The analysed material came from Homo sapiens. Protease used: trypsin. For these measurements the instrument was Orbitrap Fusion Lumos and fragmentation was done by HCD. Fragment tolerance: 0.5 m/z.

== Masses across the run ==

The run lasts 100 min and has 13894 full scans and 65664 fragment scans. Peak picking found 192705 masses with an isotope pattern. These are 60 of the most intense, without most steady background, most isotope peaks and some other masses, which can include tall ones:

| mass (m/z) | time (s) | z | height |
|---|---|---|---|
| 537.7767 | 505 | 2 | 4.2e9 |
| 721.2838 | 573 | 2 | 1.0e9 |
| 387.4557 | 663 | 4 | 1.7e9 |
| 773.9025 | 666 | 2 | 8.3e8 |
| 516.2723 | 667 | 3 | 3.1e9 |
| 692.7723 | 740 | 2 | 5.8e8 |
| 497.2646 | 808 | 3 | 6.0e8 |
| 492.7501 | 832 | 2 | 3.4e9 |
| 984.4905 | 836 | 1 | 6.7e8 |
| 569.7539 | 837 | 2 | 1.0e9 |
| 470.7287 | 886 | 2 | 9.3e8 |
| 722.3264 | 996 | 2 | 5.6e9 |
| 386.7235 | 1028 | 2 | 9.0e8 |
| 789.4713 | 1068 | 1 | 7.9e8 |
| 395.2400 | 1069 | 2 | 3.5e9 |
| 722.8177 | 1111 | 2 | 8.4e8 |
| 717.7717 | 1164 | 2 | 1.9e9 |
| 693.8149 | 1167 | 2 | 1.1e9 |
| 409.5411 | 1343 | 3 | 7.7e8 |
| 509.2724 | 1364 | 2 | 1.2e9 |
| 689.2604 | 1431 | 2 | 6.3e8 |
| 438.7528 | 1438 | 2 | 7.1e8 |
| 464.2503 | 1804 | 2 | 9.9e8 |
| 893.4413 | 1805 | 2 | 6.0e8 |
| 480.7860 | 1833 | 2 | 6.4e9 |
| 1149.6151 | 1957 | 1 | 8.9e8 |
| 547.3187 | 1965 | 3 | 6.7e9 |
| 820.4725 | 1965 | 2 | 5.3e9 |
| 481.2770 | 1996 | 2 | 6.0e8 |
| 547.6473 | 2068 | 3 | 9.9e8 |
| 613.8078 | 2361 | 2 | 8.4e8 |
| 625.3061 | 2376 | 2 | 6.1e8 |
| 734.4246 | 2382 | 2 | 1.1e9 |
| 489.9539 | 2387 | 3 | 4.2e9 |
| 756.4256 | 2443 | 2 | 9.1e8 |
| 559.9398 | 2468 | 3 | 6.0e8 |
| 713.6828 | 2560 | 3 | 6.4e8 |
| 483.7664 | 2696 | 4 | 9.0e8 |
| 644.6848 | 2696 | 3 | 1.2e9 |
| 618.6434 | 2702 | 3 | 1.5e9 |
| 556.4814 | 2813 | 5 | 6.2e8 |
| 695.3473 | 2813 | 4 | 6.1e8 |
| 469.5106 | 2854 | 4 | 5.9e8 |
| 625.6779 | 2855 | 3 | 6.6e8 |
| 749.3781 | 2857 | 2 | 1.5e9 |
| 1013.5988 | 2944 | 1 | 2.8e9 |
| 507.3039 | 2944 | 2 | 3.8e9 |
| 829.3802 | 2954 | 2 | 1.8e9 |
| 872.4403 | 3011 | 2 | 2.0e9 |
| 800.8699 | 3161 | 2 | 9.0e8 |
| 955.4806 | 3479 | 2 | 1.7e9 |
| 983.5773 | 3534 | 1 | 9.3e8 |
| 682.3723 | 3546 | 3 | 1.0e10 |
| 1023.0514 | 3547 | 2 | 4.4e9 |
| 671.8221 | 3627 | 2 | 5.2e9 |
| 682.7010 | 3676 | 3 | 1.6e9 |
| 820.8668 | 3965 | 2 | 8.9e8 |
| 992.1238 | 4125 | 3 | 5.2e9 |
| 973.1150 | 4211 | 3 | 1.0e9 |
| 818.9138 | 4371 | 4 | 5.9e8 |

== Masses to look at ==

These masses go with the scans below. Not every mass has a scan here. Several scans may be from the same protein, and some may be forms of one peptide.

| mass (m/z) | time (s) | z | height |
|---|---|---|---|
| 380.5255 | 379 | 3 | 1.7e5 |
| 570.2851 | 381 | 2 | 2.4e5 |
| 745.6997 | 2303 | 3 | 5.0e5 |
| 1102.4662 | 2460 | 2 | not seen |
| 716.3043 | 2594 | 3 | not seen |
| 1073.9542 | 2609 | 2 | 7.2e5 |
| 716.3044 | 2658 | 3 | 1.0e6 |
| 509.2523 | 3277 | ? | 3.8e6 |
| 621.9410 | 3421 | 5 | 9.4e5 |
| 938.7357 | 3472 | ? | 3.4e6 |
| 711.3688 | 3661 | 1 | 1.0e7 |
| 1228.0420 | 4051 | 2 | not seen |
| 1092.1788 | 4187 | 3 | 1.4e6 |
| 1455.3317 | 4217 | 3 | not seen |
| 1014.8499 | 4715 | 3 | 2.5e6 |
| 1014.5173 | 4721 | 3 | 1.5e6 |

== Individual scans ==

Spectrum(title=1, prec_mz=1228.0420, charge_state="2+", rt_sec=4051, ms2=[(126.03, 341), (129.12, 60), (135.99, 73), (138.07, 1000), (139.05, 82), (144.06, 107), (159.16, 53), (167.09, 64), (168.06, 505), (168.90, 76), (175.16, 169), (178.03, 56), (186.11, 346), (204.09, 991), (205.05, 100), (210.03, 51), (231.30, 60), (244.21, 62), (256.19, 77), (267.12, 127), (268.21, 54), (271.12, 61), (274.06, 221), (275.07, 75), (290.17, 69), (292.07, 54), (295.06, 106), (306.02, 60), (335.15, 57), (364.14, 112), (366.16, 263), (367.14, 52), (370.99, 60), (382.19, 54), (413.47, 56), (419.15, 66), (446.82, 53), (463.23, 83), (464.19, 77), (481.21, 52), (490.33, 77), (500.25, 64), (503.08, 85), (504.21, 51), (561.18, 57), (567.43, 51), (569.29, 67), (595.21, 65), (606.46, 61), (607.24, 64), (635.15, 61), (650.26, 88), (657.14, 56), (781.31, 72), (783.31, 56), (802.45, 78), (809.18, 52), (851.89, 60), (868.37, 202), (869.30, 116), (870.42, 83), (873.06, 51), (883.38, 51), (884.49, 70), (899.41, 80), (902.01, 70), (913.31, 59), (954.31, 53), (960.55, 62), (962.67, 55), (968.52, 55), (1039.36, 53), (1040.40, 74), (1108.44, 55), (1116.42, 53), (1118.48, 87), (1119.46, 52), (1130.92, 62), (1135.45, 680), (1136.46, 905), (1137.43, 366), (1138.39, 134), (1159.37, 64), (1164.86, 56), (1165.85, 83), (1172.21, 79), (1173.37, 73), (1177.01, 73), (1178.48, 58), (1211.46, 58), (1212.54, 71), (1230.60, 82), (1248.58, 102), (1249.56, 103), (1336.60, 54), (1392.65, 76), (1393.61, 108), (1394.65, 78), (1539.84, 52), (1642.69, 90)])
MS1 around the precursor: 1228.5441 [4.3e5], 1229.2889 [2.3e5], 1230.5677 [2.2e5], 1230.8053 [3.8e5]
Possible peptides:
- MYSVNGYTFGSLPGLSMC[Carbamidomethyl]AEDR: 0.99
Ion assignments:
* 135.99 = Y immonium
* 175.16 = y1+
* 267.12 = a2+
* 290.17 = y2+
* 295.06 = b2+
* 364.14 = b3-H2O+
* 382.19 = b3+
* 419.15 = y3+
* 463.23 = b4-H2O+
* 481.21 = b4+
* 490.33 = y4+
* 595.21 = b5+
* 650.26 = y5+
* 781.31 = y6+
* 868.37 = y7+
* 869.30 = y7+ 13C
* 899.41 = b8-NH3+
* 1118.48 = y10-NH3+
* 1119.46 = y10-NH3+ 13C
* 1135.45 = y10+
* 1230.60 = y11-H2O+
* 1248.58 = y11+
* 1392.65 = y13+
* 1539.84 = y14+

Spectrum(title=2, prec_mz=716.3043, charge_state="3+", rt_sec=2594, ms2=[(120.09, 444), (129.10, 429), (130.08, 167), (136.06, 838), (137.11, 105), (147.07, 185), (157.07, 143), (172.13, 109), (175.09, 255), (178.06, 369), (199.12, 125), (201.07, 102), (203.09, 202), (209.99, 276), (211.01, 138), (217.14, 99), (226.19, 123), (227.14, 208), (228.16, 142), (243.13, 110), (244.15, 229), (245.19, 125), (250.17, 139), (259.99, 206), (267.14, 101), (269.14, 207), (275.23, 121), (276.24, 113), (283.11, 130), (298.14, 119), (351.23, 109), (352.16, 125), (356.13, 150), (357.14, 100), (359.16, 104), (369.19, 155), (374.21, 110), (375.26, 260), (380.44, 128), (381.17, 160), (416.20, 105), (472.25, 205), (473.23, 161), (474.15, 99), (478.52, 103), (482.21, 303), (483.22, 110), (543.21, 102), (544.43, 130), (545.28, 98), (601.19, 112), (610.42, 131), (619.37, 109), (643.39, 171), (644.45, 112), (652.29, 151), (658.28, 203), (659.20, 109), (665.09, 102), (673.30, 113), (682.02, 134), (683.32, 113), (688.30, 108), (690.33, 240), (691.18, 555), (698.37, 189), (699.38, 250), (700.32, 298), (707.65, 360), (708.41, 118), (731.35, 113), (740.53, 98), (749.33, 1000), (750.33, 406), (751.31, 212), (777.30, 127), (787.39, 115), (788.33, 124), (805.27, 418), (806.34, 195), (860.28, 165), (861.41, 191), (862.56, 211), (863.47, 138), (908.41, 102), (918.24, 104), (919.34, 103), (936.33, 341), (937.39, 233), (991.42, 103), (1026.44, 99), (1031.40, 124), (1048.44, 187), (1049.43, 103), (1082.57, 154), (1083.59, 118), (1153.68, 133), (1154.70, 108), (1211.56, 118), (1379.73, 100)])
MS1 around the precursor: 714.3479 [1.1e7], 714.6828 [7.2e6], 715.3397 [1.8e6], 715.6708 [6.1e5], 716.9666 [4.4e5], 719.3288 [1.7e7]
Possible peptides:
- MHSMNGFMYGNQPGLTMCK: 0.99
Ion assignments:
* 120.09 = F immonium
* 129.10 = y1-H2O+
* 136.06 = Y immonium
* 147.07 = y1+
* 244.15 = b4++
* 250.17 = y2+
* 269.14 = b2+
* 298.14 = y5++
* 356.13 = b3+
* 381.17 = y3+
* 482.21 = y4+
* 483.22 = y4+ 13C
* 601.19 = b5+
* 652.29 = y6+
* 658.28 = b6+
* 659.20 = b6+ 13C
* 731.35 = y7-H2O+
* 749.33 = y7+
* 750.33 = y7+ 13C
* 777.30 = a7+ or b14++
* 805.27 = b7+
* 806.34 = b7+ 13C
* 936.33 = b8+
* 937.39 = b8+ 13C
* 991.42 = y9+
* 1048.44 = y10+
* 1049.43 = y10+ 13C
* 1211.56 = y11+

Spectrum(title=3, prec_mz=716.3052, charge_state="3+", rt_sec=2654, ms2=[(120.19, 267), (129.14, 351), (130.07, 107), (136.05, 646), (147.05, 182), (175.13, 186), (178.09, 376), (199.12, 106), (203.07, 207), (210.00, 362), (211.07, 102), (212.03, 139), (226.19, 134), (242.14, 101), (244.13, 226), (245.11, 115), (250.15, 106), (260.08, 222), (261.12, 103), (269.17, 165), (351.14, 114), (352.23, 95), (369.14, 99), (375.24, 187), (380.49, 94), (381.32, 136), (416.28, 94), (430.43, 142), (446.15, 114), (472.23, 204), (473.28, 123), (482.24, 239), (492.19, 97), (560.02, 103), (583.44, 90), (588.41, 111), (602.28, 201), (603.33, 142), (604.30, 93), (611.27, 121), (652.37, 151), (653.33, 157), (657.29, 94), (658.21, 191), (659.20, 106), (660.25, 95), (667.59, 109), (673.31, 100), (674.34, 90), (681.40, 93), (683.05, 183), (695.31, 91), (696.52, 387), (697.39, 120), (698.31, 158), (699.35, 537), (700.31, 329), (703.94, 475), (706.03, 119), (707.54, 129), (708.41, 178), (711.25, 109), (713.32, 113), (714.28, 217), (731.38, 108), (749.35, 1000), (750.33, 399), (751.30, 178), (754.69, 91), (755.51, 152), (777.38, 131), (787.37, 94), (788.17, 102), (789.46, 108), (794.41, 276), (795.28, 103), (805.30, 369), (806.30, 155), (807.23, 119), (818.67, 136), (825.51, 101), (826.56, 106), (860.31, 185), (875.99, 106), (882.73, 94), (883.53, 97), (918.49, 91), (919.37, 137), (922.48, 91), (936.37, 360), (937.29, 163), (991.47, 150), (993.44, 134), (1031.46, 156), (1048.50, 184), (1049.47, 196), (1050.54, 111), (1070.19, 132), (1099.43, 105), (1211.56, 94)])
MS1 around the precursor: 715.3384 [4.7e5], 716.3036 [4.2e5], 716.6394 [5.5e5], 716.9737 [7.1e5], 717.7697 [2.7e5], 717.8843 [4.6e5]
Same precursor as scan 2. Shared peaks include scan 2's y1+, y2+, y4+, y6+, y7+, y9+, y10+ and y11+.
Possible peptides:
- MHSMNGFMYGNQPGLTMCK: 0.99
Ion assignments:
* 120.19 = F immonium
* 129.14 = y1-H2O+
* 136.05 = Y immonium
* 147.05 = y1+
* 244.13 = b4++
* 250.15 = y2+
* 269.17 = b2+
* 482.24 = y4+
* 652.37 = y6+
* 658.21 = b6+
* 659.20 = b6+ 13C
* 731.38 = y7-H2O+
* 749.35 = y7+
* 750.33 = y7+ 13C
* 805.30 = b7+
* 806.30 = b7+ 13C
* 919.37 = b8-NH3+
* 936.37 = b8+
* 937.29 = b8+ 13C
* 991.47 = y9+
* 1048.50 = y10+
* 1099.43 = b9+
* 1211.56 = y11+

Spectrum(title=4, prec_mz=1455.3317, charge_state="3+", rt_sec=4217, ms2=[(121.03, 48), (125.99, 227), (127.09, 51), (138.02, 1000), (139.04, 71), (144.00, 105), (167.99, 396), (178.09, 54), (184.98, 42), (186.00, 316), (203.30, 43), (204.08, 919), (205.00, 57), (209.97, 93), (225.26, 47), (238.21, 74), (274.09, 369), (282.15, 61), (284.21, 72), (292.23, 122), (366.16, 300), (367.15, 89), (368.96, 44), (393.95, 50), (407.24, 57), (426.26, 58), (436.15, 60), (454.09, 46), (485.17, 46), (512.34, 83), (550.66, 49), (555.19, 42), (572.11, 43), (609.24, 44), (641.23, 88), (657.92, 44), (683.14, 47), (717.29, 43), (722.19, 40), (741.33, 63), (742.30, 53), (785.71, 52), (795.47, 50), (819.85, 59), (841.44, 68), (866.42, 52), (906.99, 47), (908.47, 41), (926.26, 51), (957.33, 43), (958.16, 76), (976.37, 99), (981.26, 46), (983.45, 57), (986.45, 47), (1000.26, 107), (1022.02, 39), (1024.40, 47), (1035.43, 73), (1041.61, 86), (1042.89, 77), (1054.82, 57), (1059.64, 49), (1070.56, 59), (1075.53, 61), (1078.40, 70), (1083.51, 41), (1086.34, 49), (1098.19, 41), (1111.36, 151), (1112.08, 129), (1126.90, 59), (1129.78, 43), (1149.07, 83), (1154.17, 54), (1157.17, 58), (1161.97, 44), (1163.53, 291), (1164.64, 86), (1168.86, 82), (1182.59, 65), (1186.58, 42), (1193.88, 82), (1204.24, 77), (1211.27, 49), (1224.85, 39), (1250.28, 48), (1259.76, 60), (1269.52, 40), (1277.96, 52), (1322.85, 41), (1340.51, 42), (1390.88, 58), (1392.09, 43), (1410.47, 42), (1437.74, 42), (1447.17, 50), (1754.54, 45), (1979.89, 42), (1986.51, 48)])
Possible peptides: no confident match

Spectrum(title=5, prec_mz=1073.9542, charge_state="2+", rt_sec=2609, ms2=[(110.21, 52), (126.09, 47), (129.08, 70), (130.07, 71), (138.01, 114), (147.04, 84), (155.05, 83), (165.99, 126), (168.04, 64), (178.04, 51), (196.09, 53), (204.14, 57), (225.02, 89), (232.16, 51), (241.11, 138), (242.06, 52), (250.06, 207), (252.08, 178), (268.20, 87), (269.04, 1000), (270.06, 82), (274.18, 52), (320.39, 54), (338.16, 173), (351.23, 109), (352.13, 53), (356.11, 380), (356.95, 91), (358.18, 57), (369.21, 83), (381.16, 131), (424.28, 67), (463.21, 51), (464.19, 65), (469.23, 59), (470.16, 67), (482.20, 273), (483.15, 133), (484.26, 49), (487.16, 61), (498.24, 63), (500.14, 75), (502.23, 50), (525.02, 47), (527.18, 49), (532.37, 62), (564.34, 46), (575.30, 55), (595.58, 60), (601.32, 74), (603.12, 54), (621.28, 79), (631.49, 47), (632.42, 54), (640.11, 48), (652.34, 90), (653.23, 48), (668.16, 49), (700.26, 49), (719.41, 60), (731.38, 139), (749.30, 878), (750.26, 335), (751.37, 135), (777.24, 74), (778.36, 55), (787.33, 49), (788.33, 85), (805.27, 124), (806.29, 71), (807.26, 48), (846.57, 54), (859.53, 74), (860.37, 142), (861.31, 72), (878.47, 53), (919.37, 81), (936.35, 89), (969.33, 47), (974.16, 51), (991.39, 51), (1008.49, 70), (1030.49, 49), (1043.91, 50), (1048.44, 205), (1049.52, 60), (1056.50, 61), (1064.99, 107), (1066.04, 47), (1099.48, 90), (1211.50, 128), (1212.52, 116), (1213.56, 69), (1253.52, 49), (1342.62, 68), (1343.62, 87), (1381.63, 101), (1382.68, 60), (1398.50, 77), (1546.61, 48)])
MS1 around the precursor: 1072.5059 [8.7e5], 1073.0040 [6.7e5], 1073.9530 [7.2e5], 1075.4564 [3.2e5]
The same neutral mass as scan 3, in a different charge state. Shared peaks include scan 3's y1+, y2+, y4+, y6+, y7+, y9+, y10+ and y11+.
Possible peptides:
- MHSMNGFMYGNQPGLTMCK: 0.99
Ion assignments:
* 129.08 = y1-H2O+
* 130.07 = y1-NH3+
* 147.04 = y1+
* 232.16 = y2-H2O+
* 241.11 = a2+
* 250.06 = y2+
* 252.08 = b2-NH3+
* 269.04 = b2+
* 338.16 = b3-H2O+
* 356.11 = b3+
* 356.95 = b3+ 13C
* 381.16 = y3+
* 464.19 = y4-H2O+
* 469.23 = b4-H2O+
* 482.20 = y4+
* 487.16 = b4+
* 601.32 = b5+
* 640.11 = b6-H2O+
* 652.34 = y6+
* 653.23 = y6+ 13C
* 731.38 = y7-H2O+
* 749.30 = y7+
* 750.26 = y7+ 13C
* 777.24 = a7+
* 787.33 = b7-H2O+
* 788.33 = b7-NH3+
* 805.27 = b7+
* 806.29 = b7+ 13C
* 860.37 = y8-NH3+
* 861.31 = y8-NH3+ 13C
* 919.37 = b8-NH3+
* 936.35 = b8+
* 991.39 = y9+
* 1008.49 = y18++
* 1030.49 = y10-H2O+
* 1048.44 = y10+
* 1049.52 = y10+ 13C
* 1064.99 = prec-H2O++
* 1099.48 = b9+
* 1211.50 = y11+
* 1212.52 = y11+ 13C
* 1342.62 = y12+
* 1398.50 = b12+
* 1546.61 = y14+

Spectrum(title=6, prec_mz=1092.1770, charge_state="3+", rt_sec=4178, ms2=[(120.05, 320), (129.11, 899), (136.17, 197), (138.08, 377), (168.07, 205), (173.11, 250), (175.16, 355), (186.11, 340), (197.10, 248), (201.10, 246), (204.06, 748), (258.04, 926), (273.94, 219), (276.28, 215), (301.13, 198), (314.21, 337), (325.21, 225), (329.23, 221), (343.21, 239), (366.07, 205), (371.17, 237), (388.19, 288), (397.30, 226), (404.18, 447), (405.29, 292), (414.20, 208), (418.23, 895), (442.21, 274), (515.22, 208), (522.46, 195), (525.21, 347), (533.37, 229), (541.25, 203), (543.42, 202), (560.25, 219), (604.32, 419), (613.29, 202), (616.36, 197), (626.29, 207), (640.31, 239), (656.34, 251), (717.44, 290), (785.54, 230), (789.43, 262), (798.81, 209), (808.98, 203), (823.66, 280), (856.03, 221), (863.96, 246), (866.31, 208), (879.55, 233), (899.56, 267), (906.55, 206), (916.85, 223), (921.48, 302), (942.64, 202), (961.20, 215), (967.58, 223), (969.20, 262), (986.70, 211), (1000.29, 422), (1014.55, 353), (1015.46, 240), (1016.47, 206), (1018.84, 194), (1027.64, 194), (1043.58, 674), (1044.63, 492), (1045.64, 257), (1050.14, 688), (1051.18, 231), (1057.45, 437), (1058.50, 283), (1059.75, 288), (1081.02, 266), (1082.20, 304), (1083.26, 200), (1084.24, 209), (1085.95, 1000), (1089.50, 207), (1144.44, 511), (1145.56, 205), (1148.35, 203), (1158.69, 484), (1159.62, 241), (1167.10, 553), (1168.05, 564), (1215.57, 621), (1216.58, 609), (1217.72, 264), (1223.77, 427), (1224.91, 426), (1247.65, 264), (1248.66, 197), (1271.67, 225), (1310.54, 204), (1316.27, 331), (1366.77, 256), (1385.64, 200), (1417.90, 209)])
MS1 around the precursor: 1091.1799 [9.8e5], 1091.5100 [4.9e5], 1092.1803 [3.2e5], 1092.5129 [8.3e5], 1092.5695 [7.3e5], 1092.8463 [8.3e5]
Possible peptides:
- GAEIATTGQLYAAWDGGLDHCSPGWLADGSVR: 0.99
Ion assignments:
* 129.11 = b2+
* 136.17 = Y immonium
* 175.16 = y1+
* 258.04 = b3+
* 343.21 = y3-H2O+ or a4+
* 371.17 = b4+
* 418.23 = y4+
* 442.21 = b5+
* 515.22 = y5-H2O+ or a6+
* 533.37 = y5+
* 543.42 = b6+
* 604.32 = y6+
* 626.29 = b7-H2O+
* 717.44 = y7+
* 863.96 = y17++
* 879.55 = b18-H2O++
* 921.48 = y18++
* 1014.55 = y19++ or b20++
* 1050.14 = y20++
* 1057.45 = y10+
* 1058.50 = y10+ 13C
* 1085.95 = y21++
* 1144.44 = y11+
* 1145.56 = y11+ 13C
* 1167.10 = y22++
* 1223.77 = y23++
* 1247.65 = y12+ or b13+
* 1316.27 = y25++
* 1366.77 = y26++

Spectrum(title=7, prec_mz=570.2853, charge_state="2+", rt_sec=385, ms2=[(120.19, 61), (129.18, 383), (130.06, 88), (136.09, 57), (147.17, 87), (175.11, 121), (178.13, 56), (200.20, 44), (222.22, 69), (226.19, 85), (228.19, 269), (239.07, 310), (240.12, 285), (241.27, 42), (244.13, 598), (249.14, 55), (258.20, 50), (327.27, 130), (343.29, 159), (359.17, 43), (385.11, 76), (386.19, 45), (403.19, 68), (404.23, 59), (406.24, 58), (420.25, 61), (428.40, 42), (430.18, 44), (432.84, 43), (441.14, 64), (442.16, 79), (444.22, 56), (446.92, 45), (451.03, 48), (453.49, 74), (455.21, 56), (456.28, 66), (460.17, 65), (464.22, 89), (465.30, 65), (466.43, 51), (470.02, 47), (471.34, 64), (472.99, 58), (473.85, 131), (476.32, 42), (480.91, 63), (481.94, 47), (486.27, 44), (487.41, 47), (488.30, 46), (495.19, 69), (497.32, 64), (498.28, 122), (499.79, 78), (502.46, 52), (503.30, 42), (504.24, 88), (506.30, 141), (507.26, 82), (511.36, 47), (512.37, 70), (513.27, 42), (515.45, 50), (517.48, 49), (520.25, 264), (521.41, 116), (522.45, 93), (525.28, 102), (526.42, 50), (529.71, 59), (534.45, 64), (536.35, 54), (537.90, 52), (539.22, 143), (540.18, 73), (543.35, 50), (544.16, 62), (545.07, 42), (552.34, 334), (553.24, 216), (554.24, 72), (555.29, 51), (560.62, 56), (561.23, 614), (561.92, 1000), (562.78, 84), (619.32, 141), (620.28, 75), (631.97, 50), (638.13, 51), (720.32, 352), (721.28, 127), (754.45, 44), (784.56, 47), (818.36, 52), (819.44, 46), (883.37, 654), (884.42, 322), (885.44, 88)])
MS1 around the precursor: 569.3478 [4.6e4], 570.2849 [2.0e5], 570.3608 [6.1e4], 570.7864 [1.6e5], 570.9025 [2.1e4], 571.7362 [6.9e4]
Possible peptides:
- QKYTVNQCR: 0.99
Ion assignments:
* 136.09 = Y immonium
* 175.11 = y1+
* 239.07 = b2-H2O+
* 403.19 = b3-NH3+
* 406.24 = y3+
* 420.25 = b3+
* 504.24 = b4-NH3+
* 506.30 = y8++
* 520.25 = y4+
* 521.41 = y4+ 13C
* 561.23 = prec-H2O++
* 619.32 = y5+
* 720.32 = y6+
* 721.28 = y6+ 13C
* 883.37 = y7+
* 884.42 = y7+ 13C

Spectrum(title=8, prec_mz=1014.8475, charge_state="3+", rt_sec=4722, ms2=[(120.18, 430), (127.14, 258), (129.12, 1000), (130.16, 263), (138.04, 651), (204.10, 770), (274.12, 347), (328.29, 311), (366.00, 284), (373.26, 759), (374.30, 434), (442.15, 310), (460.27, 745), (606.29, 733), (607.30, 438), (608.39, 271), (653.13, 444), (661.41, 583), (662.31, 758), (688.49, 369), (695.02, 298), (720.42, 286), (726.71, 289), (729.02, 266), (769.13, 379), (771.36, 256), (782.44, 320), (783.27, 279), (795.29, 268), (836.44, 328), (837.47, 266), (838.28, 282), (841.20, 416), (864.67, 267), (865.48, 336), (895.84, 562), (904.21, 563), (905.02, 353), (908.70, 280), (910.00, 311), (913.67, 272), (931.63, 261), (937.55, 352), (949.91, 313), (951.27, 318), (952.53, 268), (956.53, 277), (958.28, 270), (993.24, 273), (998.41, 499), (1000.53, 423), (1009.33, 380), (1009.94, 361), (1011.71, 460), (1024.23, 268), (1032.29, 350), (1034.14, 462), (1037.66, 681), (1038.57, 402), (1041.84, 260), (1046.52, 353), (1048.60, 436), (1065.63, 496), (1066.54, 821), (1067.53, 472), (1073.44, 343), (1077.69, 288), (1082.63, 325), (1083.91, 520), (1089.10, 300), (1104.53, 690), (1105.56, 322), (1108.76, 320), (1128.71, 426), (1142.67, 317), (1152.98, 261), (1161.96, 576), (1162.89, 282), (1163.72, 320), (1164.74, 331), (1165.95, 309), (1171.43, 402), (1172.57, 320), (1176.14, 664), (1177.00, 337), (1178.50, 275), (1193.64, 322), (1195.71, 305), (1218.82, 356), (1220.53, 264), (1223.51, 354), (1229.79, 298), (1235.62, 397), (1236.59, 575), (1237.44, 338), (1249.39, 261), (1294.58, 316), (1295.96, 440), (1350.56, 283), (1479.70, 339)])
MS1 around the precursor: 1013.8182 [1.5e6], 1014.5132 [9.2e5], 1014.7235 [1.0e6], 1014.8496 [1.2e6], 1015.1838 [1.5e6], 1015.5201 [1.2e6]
Possible peptides:
- FRIEDGFSLKEQLQDMGLVDLFSPEK picked at isotope +1: 0.70
- FRIEDGFSLKEQLQ[Deamidated]DMGLVDLFSPEK: 0.15
Ion assignments, taking the likeliest candidate:
* 120.18 = F immonium
* 129.12 = y1-H2O+
* 373.26 = y3+
* 460.27 = y4+
* 607.30 = y5+
* 661.41 = b5+
* 720.42 = y6+
* 726.71 = y19+++
* 782.44 = b13++
* 865.48 = b7+
* 904.21 = b15++
* 913.67 = y24+++
* 952.53 = b8+
* 1065.63 = b9+
* 1089.10 = y19++
* 1104.53 = y10+
* 1105.56 = y10+ 13C
* 1193.64 = b10+
* 1235.62 = y11+
* 1350.56 = y12+

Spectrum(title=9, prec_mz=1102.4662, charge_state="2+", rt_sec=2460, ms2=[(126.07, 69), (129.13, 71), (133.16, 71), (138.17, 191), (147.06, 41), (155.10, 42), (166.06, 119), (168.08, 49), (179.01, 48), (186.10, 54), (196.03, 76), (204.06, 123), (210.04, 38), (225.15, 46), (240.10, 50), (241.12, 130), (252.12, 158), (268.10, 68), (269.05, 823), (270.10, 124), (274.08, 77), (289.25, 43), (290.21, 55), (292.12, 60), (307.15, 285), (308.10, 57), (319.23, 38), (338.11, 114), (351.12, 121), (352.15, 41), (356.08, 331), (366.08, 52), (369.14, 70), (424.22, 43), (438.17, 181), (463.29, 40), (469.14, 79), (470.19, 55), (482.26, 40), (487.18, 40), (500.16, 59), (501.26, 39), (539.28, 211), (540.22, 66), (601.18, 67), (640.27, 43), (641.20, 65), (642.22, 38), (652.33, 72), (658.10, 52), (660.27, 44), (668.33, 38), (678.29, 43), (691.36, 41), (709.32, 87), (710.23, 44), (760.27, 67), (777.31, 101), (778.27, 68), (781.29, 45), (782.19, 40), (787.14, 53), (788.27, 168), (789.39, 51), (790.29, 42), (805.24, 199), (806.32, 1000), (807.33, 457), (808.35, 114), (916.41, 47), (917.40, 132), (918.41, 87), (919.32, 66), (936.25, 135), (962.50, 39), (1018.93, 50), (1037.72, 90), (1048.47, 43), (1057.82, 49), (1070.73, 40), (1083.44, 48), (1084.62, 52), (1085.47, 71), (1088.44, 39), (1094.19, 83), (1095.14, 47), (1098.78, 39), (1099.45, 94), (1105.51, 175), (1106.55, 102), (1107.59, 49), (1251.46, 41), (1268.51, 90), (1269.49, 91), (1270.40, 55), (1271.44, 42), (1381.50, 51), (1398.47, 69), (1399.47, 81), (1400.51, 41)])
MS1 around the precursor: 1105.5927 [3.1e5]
Against scan 5, the neutral mass is about 57.02 Da heavier. Shared peaks include that scan's b3+, b4+, b5+, b7+, b8+, b9+, b12+ and y1+. Shifted by that mass: that scan's y2+ to 307.15, y3+ to 438.17, y4+ to 539.28, y6+ to 709.32, y7+ to 806.32.
Possible peptides:
- MHSMNGFMYGNQPGLTMC[Carbamidomethyl]K: 0.99
Ion assignments:
* 129.13 = y1-H2O+
* 147.06 = y1+
* 241.12 = a2+
* 269.05 = b2+
* 307.15 = y2+
* 338.11 = b3-H2O+
* 356.08 = b3+
* 438.17 = y3+
* 469.14 = b4-H2O+
* 487.18 = b4+
* 539.28 = y4+
* 540.22 = y4+ 13C
* 601.18 = b5+
* 640.27 = b6-H2O+
* 641.20 = b6-NH3+
* 652.33 = y5+
* 709.32 = y6+
* 710.23 = y6+ 13C
* 777.31 = a7+
* 788.27 = b7-NH3+
* 805.24 = b7+
* 806.32 = y7+
* 807.33 = y7+ 13C
* 916.41 = y8-H2O+
* 917.40 = y8-NH3+
* 936.25 = b8+
* 1048.47 = y9+
* 1088.44 = y10-NH3+
* 1094.19 = prec-NH3++
* 1099.45 = b9+
* 1105.51 = y10+
* 1106.55 = y10+ 13C
* 1268.51 = y11+
* 1270.40 = b11+
* 1271.44 = b11+ 13C
* 1398.47 = b12+
* 1399.47 = y12+
* 1400.51 = y12+ 13C

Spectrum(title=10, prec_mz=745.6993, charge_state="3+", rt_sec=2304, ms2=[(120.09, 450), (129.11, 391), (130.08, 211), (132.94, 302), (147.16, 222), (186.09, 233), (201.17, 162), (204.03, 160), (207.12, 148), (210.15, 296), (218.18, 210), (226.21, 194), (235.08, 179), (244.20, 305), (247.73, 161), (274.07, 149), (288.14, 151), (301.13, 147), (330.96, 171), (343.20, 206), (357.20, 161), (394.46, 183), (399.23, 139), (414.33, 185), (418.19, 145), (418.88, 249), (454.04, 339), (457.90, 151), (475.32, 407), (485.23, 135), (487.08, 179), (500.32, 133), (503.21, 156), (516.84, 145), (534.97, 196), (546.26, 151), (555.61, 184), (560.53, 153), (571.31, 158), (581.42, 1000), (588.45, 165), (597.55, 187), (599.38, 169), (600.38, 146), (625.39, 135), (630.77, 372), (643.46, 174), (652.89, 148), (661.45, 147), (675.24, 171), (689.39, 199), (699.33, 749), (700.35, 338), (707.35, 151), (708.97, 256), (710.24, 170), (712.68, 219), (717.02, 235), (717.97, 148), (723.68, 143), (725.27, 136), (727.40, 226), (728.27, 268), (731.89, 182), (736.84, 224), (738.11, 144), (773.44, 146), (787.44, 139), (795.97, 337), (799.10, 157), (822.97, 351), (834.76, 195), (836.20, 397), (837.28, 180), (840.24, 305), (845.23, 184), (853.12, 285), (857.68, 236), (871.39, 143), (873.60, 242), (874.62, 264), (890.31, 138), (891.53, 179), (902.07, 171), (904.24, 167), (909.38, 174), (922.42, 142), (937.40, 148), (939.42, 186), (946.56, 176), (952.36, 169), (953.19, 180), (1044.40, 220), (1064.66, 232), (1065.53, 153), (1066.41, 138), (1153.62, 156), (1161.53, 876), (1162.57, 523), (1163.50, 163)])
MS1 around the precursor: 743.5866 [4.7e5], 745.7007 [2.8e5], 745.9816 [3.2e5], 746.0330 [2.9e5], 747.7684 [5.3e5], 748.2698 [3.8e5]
Possible peptides:
- LGC[Carbamidomethyl]SLNQN[Deamidated]SVPDIHGVEAPAR: 0.80
- LGC[Carbamidomethyl]SLNQ[Deamidated]NSVPDIHGVEAPAR: 0.10
The fragments leave the site open.
Ion assignments, taking the likeliest candidate:
* 330.96 = b3+
* 343.20 = y3+
* 414.33 = y4+
* 418.19 = b4+
* 475.32 = y9++
* 581.42 = y11++
* 630.77 = y12++
* 699.33 = y7+
* 731.89 = y14++
* 773.44 = b7+
* 795.97 = y15++
* 836.20 = y8+
* 837.28 = y8+ 13C
* 853.12 = y16++
* 909.38 = y17++
* 953.19 = y18++
* 1161.53 = y11+
* 1162.57 = y11+ 13C

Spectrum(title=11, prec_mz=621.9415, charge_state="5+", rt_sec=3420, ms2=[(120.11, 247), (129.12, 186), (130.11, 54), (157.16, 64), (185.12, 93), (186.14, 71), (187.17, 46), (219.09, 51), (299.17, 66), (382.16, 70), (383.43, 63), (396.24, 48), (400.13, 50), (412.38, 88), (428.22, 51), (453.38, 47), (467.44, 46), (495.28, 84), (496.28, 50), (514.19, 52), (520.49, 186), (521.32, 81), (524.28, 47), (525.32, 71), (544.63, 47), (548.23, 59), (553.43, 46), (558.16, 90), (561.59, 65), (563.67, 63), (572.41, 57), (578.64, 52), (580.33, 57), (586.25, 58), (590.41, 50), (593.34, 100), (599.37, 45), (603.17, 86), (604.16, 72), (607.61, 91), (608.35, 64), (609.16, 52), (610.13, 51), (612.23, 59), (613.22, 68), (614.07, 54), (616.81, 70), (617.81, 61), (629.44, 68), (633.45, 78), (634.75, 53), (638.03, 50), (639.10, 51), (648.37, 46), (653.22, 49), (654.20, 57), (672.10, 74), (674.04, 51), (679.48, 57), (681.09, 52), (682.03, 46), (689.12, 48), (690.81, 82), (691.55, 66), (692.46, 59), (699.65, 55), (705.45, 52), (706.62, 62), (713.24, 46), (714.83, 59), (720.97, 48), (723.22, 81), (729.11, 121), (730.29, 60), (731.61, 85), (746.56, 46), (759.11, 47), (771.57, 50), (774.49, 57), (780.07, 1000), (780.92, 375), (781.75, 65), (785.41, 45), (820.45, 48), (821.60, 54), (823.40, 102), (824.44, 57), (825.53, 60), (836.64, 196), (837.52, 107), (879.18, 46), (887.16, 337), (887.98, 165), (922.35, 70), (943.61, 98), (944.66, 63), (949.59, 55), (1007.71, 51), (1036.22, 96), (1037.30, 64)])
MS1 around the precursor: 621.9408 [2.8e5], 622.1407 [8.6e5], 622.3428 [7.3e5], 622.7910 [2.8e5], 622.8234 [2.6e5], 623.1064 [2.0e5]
Possible peptides:
- IAGDAPLQGVLGGALTIPCHVHYLRPPPSR: 0.99
Ion assignments:
* 185.12 = b2+
* 428.22 = b5+
* 525.32 = b6+
* 553.43 = y5+
* 729.11 = y20+++
* 731.61 = y12++
* 780.07 = y13++
* 823.40 = b9+
* 824.44 = b9+ 13C
* 836.64 = y14++
* 887.16 = y15++
* 1036.22 = y19++

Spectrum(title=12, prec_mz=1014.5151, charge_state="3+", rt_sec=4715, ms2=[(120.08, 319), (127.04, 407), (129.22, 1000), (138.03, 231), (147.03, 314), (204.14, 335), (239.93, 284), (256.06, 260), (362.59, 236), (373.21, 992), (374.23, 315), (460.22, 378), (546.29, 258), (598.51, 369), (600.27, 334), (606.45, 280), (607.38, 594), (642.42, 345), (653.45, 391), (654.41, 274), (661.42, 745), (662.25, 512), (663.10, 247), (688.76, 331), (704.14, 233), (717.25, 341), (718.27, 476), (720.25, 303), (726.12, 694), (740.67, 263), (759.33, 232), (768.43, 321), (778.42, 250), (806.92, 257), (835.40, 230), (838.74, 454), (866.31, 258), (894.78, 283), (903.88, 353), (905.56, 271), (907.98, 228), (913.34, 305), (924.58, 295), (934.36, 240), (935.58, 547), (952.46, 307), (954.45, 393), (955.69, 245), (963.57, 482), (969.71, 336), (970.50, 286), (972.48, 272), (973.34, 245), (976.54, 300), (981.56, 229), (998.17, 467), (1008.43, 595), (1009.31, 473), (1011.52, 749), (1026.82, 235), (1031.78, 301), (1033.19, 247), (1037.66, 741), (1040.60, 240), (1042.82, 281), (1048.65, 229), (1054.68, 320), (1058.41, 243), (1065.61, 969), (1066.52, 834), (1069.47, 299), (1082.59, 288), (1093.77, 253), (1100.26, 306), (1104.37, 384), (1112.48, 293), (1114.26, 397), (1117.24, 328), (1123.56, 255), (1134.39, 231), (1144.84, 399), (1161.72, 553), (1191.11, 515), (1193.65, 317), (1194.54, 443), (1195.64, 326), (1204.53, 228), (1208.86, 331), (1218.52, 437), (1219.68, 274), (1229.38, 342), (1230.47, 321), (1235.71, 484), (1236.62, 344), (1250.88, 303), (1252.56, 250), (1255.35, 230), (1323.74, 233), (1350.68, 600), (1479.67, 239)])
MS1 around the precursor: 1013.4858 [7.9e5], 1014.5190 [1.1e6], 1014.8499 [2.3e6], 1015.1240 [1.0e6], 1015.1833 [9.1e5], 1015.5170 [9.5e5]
Possible peptides:
- FRIEDGFSLKEQLQDMGLVDLFSPEK: 0.99
Ion assignments:
* 120.08 = F immonium
* 147.03 = y1+
* 373.21 = y3+
* 374.23 = y3+ 13C
* 460.22 = y4+
* 546.29 = b4+
* 607.38 = y5+
* 661.42 = b5+
* 726.12 = b12++
* 835.40 = y7+
* 903.88 = b15++
* 952.46 = b8+
* 969.71 = b16++
* 998.17 = b17++
* 1048.65 = b9-NH3+
* 1054.68 = b18++
* 1065.61 = b9+
* 1066.52 = b9+ 13C
* 1104.37 = b19++
* 1161.72 = b20++
* 1191.11 = y21++
* 1193.65 = b10+
* 1218.52 = b21++
* 1235.71 = y11+
* 1236.62 = y11+ 13C
* 1350.68 = y12+

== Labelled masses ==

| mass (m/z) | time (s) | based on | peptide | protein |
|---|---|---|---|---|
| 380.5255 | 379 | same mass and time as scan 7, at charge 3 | QKYTVNQCR | CP |
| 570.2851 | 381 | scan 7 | QKYTVNQCR | CP |
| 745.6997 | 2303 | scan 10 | LGC[Carbamidomethyl]SLNQN[Deamidated]SVPDIHGVEAPAR (site uncertain) | DAG1 |
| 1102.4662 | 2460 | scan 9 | MHSMNGFMYGNQPGLTMC[Carbamidomethyl]K | CP |
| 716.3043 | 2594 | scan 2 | MHSMNGFMYGNQPGLTMCK | CP |
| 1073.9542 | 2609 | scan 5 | MHSMNGFMYGNQPGLTMCK | CP |
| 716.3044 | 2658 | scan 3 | MHSMNGFMYGNQPGLTMCK | CP |
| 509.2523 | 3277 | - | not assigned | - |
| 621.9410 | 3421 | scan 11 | IAGDAPLQGVLGGALTIPCHVHYLRPPPSR | BCAN |
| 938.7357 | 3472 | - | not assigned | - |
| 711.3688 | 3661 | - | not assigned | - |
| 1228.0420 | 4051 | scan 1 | MYSVNGYTFGSLPGLSMC[Carbamidomethyl]AEDR | CP |
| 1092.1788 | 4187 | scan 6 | GAEIATTGQLYAAWDGGLDHCSPGWLADGSVR | BCAN |
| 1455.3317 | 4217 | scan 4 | not assigned | - |
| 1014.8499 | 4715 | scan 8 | FRIEDGFSLKEQLQDMGLVDLFSPEK picked at isotope +1 (modification uncertain) | SERPINC1 |
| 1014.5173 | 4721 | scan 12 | FRIEDGFSLKEQLQDMGLVDLFSPEK | SERPINC1 |

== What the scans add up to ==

- Scans 1, 2, 3, 5, 7 and 9: 3 peptides of Ceruloplasmin (CP, P00450). These scans cover residues 259-280, 620-638 and 711-719 of its 1065 residues.
- Scans 6 and 11: 2 peptides of Brevican core protein (BCAN, Q96GW7). These scans cover residues 39-68 and 281-312 of its 911 residues.